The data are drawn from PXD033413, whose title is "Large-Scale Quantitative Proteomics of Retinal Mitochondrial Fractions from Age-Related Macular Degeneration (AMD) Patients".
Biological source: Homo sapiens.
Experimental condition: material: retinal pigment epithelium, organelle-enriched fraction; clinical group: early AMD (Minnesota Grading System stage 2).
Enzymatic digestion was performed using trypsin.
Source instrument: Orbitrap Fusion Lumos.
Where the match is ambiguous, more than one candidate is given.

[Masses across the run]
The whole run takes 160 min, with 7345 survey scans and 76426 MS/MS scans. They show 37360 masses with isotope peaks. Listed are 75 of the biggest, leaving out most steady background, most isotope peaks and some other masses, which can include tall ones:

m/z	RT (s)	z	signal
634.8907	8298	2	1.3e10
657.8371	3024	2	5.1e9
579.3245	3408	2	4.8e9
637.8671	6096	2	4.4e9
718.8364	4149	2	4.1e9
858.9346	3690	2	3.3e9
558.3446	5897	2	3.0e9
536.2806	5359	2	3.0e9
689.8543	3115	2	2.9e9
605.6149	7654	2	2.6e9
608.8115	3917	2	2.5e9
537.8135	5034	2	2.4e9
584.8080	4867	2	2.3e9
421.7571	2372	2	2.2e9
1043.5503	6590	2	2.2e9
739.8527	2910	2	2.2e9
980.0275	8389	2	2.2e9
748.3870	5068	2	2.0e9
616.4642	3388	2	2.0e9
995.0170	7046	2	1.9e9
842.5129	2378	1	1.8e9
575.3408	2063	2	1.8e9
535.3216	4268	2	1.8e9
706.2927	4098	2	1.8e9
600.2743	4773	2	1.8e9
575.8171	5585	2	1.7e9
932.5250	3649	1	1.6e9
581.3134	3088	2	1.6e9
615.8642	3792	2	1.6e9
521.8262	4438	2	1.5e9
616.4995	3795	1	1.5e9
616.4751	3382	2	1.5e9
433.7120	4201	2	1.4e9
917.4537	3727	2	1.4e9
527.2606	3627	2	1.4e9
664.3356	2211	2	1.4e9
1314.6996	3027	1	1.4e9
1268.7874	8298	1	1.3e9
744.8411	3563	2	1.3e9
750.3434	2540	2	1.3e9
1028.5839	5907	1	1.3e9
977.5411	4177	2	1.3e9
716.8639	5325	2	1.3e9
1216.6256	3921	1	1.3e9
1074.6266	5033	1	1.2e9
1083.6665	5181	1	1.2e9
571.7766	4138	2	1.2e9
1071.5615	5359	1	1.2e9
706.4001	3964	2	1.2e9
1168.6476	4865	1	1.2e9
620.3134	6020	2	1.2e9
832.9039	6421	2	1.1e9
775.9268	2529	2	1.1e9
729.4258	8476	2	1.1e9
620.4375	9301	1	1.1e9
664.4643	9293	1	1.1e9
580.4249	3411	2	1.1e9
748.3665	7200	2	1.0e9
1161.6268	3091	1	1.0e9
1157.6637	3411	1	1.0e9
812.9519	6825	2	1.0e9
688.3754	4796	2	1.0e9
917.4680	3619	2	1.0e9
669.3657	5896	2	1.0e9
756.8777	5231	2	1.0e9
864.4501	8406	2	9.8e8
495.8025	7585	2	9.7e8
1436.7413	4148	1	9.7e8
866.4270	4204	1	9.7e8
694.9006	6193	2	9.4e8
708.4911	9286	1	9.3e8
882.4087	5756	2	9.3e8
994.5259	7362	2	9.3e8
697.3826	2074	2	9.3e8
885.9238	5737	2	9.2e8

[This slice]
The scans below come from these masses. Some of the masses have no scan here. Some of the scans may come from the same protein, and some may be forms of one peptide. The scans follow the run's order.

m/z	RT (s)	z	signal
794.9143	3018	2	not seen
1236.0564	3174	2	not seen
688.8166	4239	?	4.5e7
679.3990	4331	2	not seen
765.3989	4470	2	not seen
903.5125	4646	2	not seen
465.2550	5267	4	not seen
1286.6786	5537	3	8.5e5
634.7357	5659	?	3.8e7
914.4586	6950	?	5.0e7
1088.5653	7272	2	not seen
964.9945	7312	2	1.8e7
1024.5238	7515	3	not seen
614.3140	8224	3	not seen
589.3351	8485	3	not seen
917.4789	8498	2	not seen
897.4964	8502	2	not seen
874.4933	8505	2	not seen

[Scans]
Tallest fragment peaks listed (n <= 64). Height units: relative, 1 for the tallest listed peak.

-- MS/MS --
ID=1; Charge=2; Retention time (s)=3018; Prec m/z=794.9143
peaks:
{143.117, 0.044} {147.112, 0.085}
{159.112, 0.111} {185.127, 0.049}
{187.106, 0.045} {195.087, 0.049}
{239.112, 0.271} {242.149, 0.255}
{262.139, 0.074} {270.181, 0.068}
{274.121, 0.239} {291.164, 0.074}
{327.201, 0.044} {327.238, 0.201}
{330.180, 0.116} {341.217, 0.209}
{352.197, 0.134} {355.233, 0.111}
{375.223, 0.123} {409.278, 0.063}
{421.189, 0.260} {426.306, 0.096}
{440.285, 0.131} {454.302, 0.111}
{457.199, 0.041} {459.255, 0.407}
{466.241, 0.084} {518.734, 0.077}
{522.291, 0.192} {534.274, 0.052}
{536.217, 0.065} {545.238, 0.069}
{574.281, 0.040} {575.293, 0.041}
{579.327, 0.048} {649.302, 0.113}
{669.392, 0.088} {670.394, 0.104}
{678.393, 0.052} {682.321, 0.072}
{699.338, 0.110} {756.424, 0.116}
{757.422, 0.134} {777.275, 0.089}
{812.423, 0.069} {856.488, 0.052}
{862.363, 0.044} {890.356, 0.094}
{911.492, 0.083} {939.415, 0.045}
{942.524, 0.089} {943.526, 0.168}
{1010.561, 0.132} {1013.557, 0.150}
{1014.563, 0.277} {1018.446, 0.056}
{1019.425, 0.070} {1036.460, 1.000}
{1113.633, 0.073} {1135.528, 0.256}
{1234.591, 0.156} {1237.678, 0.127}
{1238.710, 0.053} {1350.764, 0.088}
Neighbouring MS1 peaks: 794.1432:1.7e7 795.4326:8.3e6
Peptide matches:
1. LAGIVVPND[Dehydrated]GNC[Carbamidomethyl]HLK	0.80
Protein: Integrin beta-8 (ITGB8, P26012), if the peptide is right
Ions assigned:
y1+: 147.112
b2+: 185.127
b3+: 242.149
GIV internal: 270.181
a4+: 327.238
AGIV internal: 341.217
b4+: 355.233
IVVP internal: 409.278
a5+: 426.306
b5+: 454.302
y9++: 518.734
y8+: 939.415
y9-H2O+: 1018.446
y9-NH3+: 1019.425
y9+: 1036.460
y10+: 1135.528
y11+: 1234.591

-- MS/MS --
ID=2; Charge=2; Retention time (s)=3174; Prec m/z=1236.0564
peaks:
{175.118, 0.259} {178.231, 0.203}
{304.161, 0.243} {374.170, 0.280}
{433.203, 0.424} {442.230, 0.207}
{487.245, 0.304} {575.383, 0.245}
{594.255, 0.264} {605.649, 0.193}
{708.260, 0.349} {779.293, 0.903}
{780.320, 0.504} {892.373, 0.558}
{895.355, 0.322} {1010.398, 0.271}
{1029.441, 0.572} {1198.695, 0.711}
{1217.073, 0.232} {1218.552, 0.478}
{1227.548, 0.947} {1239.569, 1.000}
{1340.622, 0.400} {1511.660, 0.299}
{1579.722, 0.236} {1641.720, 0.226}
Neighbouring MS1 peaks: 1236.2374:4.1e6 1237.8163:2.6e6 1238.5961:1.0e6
Peptide matches:
1. ASTNIQDTEGNTPLHLAC[Carbamidomethyl]DEER	0.99
Protein: 26S proteasome non-ATPase regulatory subunit 10 (PSMD10, O75832)
Ions assigned:
y1+: 175.118
y2+: 304.161
b4+: 374.170
y3+: 433.203
b5+: 487.245
y5+: 708.260
y6+: 779.293
y7+: 892.373
y8+: 1029.441
p-NH3++: 1227.548
y10+: 1239.569
y11+: 1340.622
b15+: 1579.722

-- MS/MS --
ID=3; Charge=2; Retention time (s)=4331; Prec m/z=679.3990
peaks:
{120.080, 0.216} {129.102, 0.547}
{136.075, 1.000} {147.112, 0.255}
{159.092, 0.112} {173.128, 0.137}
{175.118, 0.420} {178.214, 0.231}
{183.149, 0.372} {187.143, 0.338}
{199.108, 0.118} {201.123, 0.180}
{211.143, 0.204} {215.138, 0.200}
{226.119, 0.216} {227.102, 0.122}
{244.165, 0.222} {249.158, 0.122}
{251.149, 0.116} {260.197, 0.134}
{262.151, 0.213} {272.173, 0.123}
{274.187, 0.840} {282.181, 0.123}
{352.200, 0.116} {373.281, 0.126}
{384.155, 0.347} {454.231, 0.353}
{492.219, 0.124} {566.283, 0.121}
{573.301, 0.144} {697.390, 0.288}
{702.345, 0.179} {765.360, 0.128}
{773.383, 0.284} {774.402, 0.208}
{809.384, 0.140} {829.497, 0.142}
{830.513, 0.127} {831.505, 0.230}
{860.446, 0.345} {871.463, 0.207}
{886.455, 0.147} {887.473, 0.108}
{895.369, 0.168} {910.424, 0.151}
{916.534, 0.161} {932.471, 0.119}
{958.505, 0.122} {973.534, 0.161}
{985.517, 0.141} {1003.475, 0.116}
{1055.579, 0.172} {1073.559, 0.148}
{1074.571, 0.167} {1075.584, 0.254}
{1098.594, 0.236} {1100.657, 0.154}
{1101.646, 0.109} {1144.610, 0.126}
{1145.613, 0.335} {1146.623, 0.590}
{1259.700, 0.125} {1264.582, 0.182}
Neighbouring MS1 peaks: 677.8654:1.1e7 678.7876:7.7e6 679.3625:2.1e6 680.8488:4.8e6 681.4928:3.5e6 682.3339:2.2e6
Peptide matches:
1. KEALESVEVLIK	0.90
Protein: Cytoskeleton-associated protein 5 (CKAP5, Q14008)
Ions assigned:
y1-H2O+: 129.102
y1+: 147.112
y2+: 260.197
y3+: 373.281
b8+: 886.455
y8+: 916.534
b9+: 985.517
b10+: 1098.594
y10+: 1100.657

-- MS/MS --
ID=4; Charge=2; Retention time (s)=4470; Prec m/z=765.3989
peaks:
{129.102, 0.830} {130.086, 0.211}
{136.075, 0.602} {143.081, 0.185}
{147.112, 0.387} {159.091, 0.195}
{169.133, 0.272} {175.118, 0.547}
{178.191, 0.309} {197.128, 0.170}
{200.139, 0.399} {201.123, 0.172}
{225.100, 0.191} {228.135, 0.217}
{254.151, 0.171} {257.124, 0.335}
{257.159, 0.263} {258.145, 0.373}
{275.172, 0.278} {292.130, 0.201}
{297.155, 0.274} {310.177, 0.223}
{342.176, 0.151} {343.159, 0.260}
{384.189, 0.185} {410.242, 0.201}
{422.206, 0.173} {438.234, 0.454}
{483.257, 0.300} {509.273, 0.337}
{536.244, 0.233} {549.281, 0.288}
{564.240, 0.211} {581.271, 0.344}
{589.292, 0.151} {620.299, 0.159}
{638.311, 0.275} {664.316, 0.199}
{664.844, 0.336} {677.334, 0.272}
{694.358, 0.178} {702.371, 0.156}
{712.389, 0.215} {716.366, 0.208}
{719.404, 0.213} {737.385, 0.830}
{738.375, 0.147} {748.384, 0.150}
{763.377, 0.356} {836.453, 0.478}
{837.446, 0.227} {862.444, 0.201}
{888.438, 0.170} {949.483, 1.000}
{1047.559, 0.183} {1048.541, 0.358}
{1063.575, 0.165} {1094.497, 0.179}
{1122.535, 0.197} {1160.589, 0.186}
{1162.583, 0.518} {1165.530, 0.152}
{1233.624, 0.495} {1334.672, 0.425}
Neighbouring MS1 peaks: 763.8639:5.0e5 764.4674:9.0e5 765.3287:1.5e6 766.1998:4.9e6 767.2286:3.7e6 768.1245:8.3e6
Peptide matches:
1. AANLN[Ammonia-loss]NLVVEAYQK	0.70
Protein: Integrin beta-8 (ITGB8, P26012), if the peptide is right
Ions assigned:
y1-H2O+: 129.102
y1-NH3+: 130.086
immonium Y: 136.075
b2+: 143.081
y1+: 147.112
b3+: 257.124
y2-H2O+: 257.159
y2-NH3+: 258.145
y2+: 275.172
y3+: 438.234
y4+: 509.273
b6-NH3+: 564.240
b6+: 581.271
y5-H2O+: 620.299
y5+: 638.311
b7-NH3+: 677.334
b7+: 694.358
y6+: 737.385
y7+: 836.453
y9+: 1063.575
y10+: 1160.589

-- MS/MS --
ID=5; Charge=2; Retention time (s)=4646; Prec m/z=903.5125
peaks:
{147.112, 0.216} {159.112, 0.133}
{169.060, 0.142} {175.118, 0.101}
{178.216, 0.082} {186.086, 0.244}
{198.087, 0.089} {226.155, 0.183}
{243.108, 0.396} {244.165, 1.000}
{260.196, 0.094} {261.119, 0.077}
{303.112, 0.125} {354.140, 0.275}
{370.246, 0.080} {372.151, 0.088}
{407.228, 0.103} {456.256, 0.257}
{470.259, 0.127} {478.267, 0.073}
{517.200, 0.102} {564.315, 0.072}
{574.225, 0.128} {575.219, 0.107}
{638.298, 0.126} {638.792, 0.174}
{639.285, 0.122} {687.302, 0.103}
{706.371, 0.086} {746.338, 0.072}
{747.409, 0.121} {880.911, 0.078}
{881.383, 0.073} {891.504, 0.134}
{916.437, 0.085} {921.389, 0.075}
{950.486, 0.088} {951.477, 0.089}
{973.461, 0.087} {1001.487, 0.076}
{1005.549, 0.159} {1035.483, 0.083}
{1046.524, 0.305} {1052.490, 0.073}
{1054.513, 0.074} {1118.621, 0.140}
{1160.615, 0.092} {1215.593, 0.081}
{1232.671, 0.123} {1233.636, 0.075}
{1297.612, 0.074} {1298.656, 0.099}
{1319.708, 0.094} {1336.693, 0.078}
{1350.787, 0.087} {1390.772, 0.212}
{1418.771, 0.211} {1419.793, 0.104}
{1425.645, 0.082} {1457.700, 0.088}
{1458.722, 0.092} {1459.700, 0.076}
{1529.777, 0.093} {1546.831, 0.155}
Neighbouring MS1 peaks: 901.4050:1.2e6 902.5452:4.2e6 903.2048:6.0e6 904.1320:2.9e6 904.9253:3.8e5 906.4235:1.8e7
Peptide matches:
1. DALRPPLQNINSVQLK	0.99
Protein: Cytoskeleton-associated protein 5 (CKAP5, Q14008)
Ions assigned:
y1+: 147.112
b2-H2O+: 169.060
y2+: 260.196
y3-H2O+: 370.246
b4+: 456.256
b8+: 891.504
b9+: 1005.549
b10+: 1118.621
b11+: 1232.671
b12+: 1319.708
y12+: 1350.787
a13+: 1390.772
b13+: 1418.771
b14+: 1546.831

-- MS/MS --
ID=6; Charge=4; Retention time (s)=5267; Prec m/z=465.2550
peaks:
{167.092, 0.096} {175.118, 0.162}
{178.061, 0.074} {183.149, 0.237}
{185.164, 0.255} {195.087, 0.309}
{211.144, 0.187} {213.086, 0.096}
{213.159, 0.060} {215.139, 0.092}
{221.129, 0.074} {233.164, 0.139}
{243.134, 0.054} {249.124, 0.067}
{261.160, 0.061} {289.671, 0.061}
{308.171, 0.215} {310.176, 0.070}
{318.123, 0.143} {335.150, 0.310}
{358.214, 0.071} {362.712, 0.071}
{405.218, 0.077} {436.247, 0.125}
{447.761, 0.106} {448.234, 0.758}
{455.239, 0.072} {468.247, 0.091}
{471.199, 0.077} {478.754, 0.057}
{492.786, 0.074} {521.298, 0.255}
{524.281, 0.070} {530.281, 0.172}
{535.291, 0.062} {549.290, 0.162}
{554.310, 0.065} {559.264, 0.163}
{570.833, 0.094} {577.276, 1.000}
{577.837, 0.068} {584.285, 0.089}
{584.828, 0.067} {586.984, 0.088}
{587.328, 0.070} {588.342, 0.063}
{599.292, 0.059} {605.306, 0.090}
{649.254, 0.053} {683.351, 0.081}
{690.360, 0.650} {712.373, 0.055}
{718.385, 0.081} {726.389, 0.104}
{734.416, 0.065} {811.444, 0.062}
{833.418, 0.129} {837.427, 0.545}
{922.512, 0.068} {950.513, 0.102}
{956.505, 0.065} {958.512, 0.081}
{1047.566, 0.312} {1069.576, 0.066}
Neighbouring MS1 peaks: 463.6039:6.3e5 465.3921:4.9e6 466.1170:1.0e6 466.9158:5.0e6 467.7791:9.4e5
Peptide matches:
1. VLGHFEKPLFLELC[Carbamidomethyl]R	0.99
Protein: Patatin-like phospholipase domain-containing protein 6 (PNPLA6, Q8IY17)
Ions assigned:
GH-CO internal: 167.092
y1+: 175.118
PL-CO internal: 183.149
a2+: 185.164
GH internal: 195.087
PL internal: 211.144
b2+: 213.159
LE-CO internal: 215.139
LF-CO internal: 233.164
LE internal: 243.134
LF internal: 261.160
LGH internal: 308.171
y2-NH3+: 318.123
y2+: 335.150
PLF internal: 358.214
y3+: 448.234
LGHF internal: 455.239
GHFE internal: 471.199
y8++: 524.281
y12+++: 530.281
y13+++: 549.290
b5+: 554.310
y4-H2O+: 559.264
y4+: 577.276
b10++: 584.828
y14+++: 586.984
b6+: 683.351
y5+: 690.360
y11++: 726.389
b7+: 811.444
y6+: 837.427
y7+: 950.513
y8+: 1047.566

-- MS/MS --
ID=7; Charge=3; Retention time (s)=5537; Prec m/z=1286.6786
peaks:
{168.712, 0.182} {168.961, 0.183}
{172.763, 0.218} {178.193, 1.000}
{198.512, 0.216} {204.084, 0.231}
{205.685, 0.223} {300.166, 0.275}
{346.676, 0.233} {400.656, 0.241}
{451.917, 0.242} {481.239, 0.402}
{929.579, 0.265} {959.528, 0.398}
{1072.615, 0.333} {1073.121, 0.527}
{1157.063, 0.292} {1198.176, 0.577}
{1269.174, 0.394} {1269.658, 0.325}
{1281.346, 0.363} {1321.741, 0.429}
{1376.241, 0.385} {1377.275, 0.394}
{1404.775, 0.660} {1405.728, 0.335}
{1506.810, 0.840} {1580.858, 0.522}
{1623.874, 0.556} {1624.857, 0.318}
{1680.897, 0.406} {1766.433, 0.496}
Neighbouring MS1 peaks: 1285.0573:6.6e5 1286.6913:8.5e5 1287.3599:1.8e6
Peptide matches:
1. GGNVGINSFGFGGSNVHIILRPNTQPPPAPAPHATLPR	0.60
Protein: Fatty acid synthase (FASN, P49327), if the peptide is right
Ions assigned:
b6-NH3+: 481.239
y9+: 959.528
y20++: 1072.615
y20++ M+1: 1073.121
b25++: 1269.174
y13+: 1321.741
y26++: 1376.241
y27++: 1404.775
b28-H2O++: 1405.728
y29++: 1506.810
y31++: 1623.874
y32++: 1680.897

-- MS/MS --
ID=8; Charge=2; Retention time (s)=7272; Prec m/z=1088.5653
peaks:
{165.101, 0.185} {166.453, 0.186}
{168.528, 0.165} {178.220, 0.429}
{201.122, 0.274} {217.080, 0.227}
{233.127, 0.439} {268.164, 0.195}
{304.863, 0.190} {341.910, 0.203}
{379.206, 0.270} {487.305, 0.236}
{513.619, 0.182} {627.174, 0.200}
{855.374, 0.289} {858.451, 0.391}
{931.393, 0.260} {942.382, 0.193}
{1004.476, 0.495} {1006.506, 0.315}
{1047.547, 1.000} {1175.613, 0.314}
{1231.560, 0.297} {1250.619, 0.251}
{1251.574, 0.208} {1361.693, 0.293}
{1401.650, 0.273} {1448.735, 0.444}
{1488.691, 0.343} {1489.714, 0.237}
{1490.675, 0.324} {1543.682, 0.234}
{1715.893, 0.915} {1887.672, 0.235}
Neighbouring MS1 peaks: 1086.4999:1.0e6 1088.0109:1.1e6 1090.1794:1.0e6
Peptide matches:
1. SLPYPGLSSVQPEELIYQR	0.90
Protein: Coiled-coil and C2 domain-containing protein 2A (CC2D2A, Q9P2K1)
Ions assigned:
b2+: 201.122
PGL internal: 268.164
y15++: 858.451
y8+: 1047.547
y9+: 1175.613
y11+: 1361.693
y12+: 1448.735
y15+: 1715.893

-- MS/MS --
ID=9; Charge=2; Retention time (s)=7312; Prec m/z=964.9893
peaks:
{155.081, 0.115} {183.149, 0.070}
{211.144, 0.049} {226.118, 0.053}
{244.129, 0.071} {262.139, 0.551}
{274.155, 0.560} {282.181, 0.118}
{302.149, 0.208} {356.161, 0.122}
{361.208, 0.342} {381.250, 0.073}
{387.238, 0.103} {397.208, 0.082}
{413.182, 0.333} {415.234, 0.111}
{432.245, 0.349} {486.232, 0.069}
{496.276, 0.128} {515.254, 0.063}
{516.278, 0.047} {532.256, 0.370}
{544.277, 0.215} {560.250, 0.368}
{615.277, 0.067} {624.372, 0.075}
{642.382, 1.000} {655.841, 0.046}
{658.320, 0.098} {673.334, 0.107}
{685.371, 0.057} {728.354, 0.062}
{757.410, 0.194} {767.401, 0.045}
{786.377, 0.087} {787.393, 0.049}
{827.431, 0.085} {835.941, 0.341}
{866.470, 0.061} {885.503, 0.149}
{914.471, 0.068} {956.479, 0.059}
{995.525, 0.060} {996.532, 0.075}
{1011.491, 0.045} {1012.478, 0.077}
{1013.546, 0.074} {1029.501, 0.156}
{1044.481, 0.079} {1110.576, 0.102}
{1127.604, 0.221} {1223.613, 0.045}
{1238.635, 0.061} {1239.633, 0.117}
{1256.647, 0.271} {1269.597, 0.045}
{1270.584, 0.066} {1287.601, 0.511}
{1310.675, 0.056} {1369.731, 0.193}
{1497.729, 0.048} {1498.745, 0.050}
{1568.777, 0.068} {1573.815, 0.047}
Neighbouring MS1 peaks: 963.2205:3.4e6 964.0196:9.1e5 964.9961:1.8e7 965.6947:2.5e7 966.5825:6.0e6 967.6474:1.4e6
Peptide matches:
1. [Glu->pyro-Glu]-EFPGFLENQKDPLAVDK	0.75
Protein: Protein S100-A10 (S100A10, P60903), if the peptide is right
Ions assigned:
PG internal: 155.081
PL-CO internal: 183.149
PL internal: 211.144
y2-H2O+: 244.129
y2+: 262.139
PLA internal: 282.181
FPG internal: 302.149
b3+: 356.161
y3+: 361.208
PLAV internal: 381.250
DPLA internal: 397.208
b4+: 413.182
PGFL internal: 415.234
y4+: 432.245
NQKD internal: 486.232
PLAVD internal: 496.276
a5+: 532.256
PGFLE internal: 544.277
b5+: 560.250
y6-H2O+: 624.372
y6+: 642.382
PGFLEN internal: 658.320
b6+: 673.334
y12++: 685.371
y7+: 757.410
y15-NH3++: 827.431
y15++: 835.941
y8+: 885.503
p-NH3++: 956.479
y9-NH3+: 996.532
b9+: 1044.481
y10-NH3+: 1110.576
y10+: 1127.604
y11-H2O+: 1238.635
y11+: 1256.647
b11-H2O+: 1269.597
b11-NH3+: 1270.584
b11+: 1287.601
y12+: 1369.731
b13+: 1497.729
b14+: 1568.777
y14+: 1573.815

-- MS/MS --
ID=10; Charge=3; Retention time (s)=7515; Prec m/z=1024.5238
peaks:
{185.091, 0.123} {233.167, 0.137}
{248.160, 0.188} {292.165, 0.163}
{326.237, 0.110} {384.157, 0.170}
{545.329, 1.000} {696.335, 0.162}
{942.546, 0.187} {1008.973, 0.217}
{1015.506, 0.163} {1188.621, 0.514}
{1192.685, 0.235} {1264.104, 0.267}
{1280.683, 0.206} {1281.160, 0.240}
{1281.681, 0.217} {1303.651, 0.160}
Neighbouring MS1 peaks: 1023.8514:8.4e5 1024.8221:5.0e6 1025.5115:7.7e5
Peptide matches:
1. YGYKPSPPN[Deamidated]GC[Carbamidomethyl]GSPLFGVHLNIGIPSLTK	0.70
Protein: Group XIIA secretory phospholipase A2 (PLA2G12A, Q9BZM1), if the peptide is right
Ions assigned:
PS internal: 185.091
y2+: 248.160
YK internal: 292.165
b3+: 384.157
y5+: 545.329
b6+: 696.335
y9+: 942.546
b19++: 1008.973
y23++: 1188.621
y11+: 1192.685
b24++: 1264.104
y25++: 1280.683
b25-H2O++: 1303.651

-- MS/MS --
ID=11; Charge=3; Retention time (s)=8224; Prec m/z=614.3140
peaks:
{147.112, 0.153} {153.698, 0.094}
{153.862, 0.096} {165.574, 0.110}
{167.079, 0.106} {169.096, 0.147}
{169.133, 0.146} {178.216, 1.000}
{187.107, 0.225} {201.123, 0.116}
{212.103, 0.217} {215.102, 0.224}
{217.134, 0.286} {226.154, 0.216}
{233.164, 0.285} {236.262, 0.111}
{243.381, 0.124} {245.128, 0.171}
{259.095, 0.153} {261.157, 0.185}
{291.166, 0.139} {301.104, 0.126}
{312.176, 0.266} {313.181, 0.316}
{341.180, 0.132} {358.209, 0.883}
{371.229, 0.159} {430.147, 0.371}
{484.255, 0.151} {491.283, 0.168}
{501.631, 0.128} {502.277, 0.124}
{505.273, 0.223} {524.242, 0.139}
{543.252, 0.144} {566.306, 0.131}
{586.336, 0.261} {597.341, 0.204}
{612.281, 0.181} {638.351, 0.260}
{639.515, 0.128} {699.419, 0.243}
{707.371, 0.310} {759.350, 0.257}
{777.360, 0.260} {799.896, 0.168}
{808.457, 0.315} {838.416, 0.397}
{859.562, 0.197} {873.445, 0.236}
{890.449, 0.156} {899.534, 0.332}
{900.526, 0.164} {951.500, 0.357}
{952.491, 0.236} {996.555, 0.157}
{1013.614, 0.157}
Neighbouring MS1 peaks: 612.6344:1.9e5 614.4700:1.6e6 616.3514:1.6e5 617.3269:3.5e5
Peptide matches:
1. PAMAATSFILMTTFPNK	0.99
Protein: NSFL1 cofactor p47 (NSFL1C, Q9UNZ2)
Ions assigned:
y1+: 147.112
b2+: 169.096
y2+: 261.157
y3-NH3+: 341.180
y3+: 358.209
y4+: 505.273
b6+: 543.252
b7-H2O+: 612.281
y6+: 707.371
b8-H2O+: 759.350
b8+: 777.360
y7+: 838.416
b9+: 890.449
y8+: 951.500

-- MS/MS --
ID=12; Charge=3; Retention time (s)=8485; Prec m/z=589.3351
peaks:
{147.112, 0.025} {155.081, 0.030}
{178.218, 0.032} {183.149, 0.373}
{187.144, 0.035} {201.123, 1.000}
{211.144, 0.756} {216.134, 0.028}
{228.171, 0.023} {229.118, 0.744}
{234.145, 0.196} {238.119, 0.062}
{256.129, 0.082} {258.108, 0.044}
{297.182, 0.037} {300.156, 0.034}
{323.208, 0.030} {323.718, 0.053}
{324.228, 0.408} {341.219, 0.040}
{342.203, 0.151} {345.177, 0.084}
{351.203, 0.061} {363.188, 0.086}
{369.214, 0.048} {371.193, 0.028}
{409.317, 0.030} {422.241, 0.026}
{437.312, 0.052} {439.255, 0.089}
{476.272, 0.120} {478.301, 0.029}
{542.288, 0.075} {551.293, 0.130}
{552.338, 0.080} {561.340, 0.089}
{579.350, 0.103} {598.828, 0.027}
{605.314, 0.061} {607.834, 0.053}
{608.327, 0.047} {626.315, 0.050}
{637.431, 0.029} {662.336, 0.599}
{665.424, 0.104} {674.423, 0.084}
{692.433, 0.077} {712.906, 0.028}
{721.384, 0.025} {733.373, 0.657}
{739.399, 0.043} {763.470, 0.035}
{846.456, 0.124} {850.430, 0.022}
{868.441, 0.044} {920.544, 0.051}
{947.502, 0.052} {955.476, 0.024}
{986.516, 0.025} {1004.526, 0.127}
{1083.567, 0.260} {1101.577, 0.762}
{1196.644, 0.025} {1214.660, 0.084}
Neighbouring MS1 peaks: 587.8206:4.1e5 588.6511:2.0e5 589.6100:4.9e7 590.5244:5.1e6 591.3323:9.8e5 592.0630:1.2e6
Peptide matches:
1. DLLPLLPGTIAGEIESK	0.99
Protein: Integrin beta-8 (ITGB8, P26012)
Ions assigned:
y1+: 147.112
PG internal: 155.081
LP-CO internal: 183.149
a2+: 201.123
LP internal: 211.144
y2-H2O+: 216.134
b2+: 229.118
y2+: 234.145
PGT-H2O internal: 238.119
PGT internal: 256.129
AGE internal: 258.108
GEI internal: 300.156
LLP internal: 324.228
b3+: 342.203
y3-H2O+: 345.177
y3+: 363.188
LPGT internal: 369.214
IAGE internal: 371.193
LLPL internal: 437.312
b4+: 439.255
y4+: 476.272
PLLPG internal: 478.301
y11-H2O++: 542.288
y11++: 551.293
b5+: 552.338
PLLPGT internal: 579.350
y12-H2O++: 598.828
y5+: 605.314
y12++: 607.834
a6+: 637.431
y6+: 662.336
b6+: 665.424
y14++: 712.906
y7+: 733.373
y8+: 846.456
b9+: 920.544
y9+: 947.502
y10-H2O+: 986.516
y10+: 1004.526
y11-H2O+: 1083.567
y11+: 1101.577
y12-H2O+: 1196.644
y12+: 1214.660

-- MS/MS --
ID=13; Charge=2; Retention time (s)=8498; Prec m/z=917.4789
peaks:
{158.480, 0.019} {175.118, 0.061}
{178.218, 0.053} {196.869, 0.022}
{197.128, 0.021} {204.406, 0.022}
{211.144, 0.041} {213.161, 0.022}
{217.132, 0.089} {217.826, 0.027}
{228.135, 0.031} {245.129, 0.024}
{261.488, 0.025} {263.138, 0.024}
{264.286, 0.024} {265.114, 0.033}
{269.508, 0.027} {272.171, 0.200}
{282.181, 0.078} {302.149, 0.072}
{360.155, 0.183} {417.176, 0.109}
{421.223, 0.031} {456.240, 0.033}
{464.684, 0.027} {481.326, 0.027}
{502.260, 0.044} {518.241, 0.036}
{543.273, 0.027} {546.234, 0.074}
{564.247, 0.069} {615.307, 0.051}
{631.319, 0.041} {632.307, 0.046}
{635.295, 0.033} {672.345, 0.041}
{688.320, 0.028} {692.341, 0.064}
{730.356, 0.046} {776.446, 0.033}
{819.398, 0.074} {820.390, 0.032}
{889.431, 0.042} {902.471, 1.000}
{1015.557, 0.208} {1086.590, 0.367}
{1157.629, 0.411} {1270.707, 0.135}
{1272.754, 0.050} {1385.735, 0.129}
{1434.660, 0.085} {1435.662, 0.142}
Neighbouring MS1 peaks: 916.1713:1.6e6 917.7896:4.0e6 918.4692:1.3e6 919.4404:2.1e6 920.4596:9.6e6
Peptide matches:
1. FGPFDLAAIPIGAYEPR	0.99
Protein: N-acyl-phosphatidylethanolamine-hydrolyzing phospholipase D (NAPEPLD, Q6IQ20)
Ions assigned:
y1+: 175.118
IP internal: 211.144
PF-CO internal: 217.132
PF internal: 245.129
y2+: 272.171
AIP internal: 282.181
b3+: 302.149
PFD internal: 360.155
GPFD internal: 417.176
b5-H2O+: 546.234
b5+: 564.247
y6+: 692.341
b7-H2O+: 730.356
b8+: 819.398
y8+: 902.471
y9+: 1015.557
y10+: 1086.590
y11+: 1157.629
y13+: 1385.735

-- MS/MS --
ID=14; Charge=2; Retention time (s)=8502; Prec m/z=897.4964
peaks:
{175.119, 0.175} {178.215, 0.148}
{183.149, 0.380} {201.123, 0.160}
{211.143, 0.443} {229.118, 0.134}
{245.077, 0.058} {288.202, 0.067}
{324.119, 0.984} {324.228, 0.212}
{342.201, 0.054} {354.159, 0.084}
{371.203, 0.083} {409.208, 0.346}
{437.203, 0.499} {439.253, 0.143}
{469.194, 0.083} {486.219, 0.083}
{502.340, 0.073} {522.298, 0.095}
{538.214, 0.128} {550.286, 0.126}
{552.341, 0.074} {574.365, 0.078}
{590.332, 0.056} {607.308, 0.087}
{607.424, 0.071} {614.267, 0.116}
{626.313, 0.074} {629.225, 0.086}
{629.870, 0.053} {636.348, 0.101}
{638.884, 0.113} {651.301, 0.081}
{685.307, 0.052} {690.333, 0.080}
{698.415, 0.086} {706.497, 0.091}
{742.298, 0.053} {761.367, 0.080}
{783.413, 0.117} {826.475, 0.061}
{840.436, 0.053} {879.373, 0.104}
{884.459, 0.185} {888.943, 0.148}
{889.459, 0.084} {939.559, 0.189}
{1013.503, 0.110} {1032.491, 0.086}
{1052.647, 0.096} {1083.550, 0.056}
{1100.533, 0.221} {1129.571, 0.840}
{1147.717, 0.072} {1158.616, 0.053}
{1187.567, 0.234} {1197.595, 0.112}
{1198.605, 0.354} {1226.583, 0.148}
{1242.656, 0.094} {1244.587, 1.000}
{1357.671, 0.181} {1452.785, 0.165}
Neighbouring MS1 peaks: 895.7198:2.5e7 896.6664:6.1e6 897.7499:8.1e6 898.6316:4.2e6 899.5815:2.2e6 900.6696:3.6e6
Peptide matches:
1. DLLPLLPGTIAGEIES[Formyl]K	0.35
Protein: Integrin beta-8 (ITGB8, P26012), if the peptide is right
Ions assigned:
a2+: 201.123
b2+: 229.118
b3+: 342.201
b4+: 439.253
b5+: 552.341
y6+: 690.333
y7+: 761.367
y11+: 1129.571
y12+: 1242.656
y14+: 1452.785

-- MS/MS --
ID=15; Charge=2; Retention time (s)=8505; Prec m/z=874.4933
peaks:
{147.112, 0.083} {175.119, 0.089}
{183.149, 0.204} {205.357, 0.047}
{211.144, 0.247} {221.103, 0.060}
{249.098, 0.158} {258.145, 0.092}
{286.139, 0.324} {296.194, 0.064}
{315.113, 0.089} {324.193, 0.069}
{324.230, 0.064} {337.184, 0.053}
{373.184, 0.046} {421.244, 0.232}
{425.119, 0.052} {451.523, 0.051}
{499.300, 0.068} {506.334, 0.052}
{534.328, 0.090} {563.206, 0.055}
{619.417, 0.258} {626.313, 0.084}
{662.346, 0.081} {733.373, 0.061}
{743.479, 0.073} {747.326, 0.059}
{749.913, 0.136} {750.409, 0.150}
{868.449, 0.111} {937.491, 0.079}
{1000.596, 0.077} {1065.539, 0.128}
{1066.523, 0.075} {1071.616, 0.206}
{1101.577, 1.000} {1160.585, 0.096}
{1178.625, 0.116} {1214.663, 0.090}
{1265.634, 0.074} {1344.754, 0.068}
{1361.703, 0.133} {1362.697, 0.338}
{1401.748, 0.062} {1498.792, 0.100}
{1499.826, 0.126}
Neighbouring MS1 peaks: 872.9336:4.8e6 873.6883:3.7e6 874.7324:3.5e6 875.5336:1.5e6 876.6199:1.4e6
Peptide matches:
1. D[Dehydrated]LLPLLPGTIAGEIESK	0.40
Protein: Integrin beta-8 (ITGB8, P26012), if the peptide is right
Ions assigned:
y1+: 147.112
a3+: 296.194
b3+: 324.193
LLP internal: 324.230
b4+: 421.244
a5+: 506.334
b5+: 534.328
y7+: 733.373
y11+: 1101.577
y12+: 1214.663

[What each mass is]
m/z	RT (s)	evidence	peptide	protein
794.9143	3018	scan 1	LAGIVVPND[Dehydrated]GNC[Carbamidomethyl]HLK (uncertain)	ITGB8, if the peptide is right
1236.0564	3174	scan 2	ASTNIQDTEGNTPLHLAC[Carbamidomethyl]DEER	PSMD10
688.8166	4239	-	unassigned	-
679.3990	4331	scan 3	KEALESVEVLIK	CKAP5
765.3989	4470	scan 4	AANLN[Ammonia-loss]NLVVEAYQK (uncertain)	ITGB8, if the peptide is right
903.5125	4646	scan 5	DALRPPLQNINSVQLK	CKAP5
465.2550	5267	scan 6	VLGHFEKPLFLELC[Carbamidomethyl]R	PNPLA6
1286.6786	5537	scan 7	GGNVGINSFGFGGSNVHIILRPNTQPPPAPAPHATLPR (uncertain)	FASN, if the peptide is right
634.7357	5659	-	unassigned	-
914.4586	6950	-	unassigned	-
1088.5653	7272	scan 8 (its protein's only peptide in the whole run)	SLPYPGLSSVQPEELIYQR	CC2D2A (rests on one peptide)
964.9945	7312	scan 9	[Glu->pyro-Glu]-EFPGFLENQKDPLAVDK (uncertain)	S100A10, if the peptide is right
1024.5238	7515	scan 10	YGYKPSPPN[Deamidated]GC[Carbamidomethyl]GSPLFGVHLNIGIPSLTK (uncertain)	PLA2G12A, if the peptide is right
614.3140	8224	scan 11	PAMAATSFILMTTFPNK	NSFL1C
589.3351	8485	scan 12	DLLPLLPGTIAGEIESK	ITGB8
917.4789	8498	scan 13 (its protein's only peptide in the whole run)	FGPFDLAAIPIGAYEPR	NAPEPLD (rests on one peptide)
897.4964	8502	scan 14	DLLPLLPGTIAGEIES[Formyl]K (only a guess)	ITGB8, if the peptide is right
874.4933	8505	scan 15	D[Dehydrated]LLPLLPGTIAGEIESK (only a guess)	ITGB8, if the peptide is right

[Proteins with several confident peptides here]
- Scans 3 and 5: 2 peptides of Cytoskeleton-associated protein 5 (CKAP5, Q14008). These scans cover residues 197-212 and 297-308 of its 2032 residues.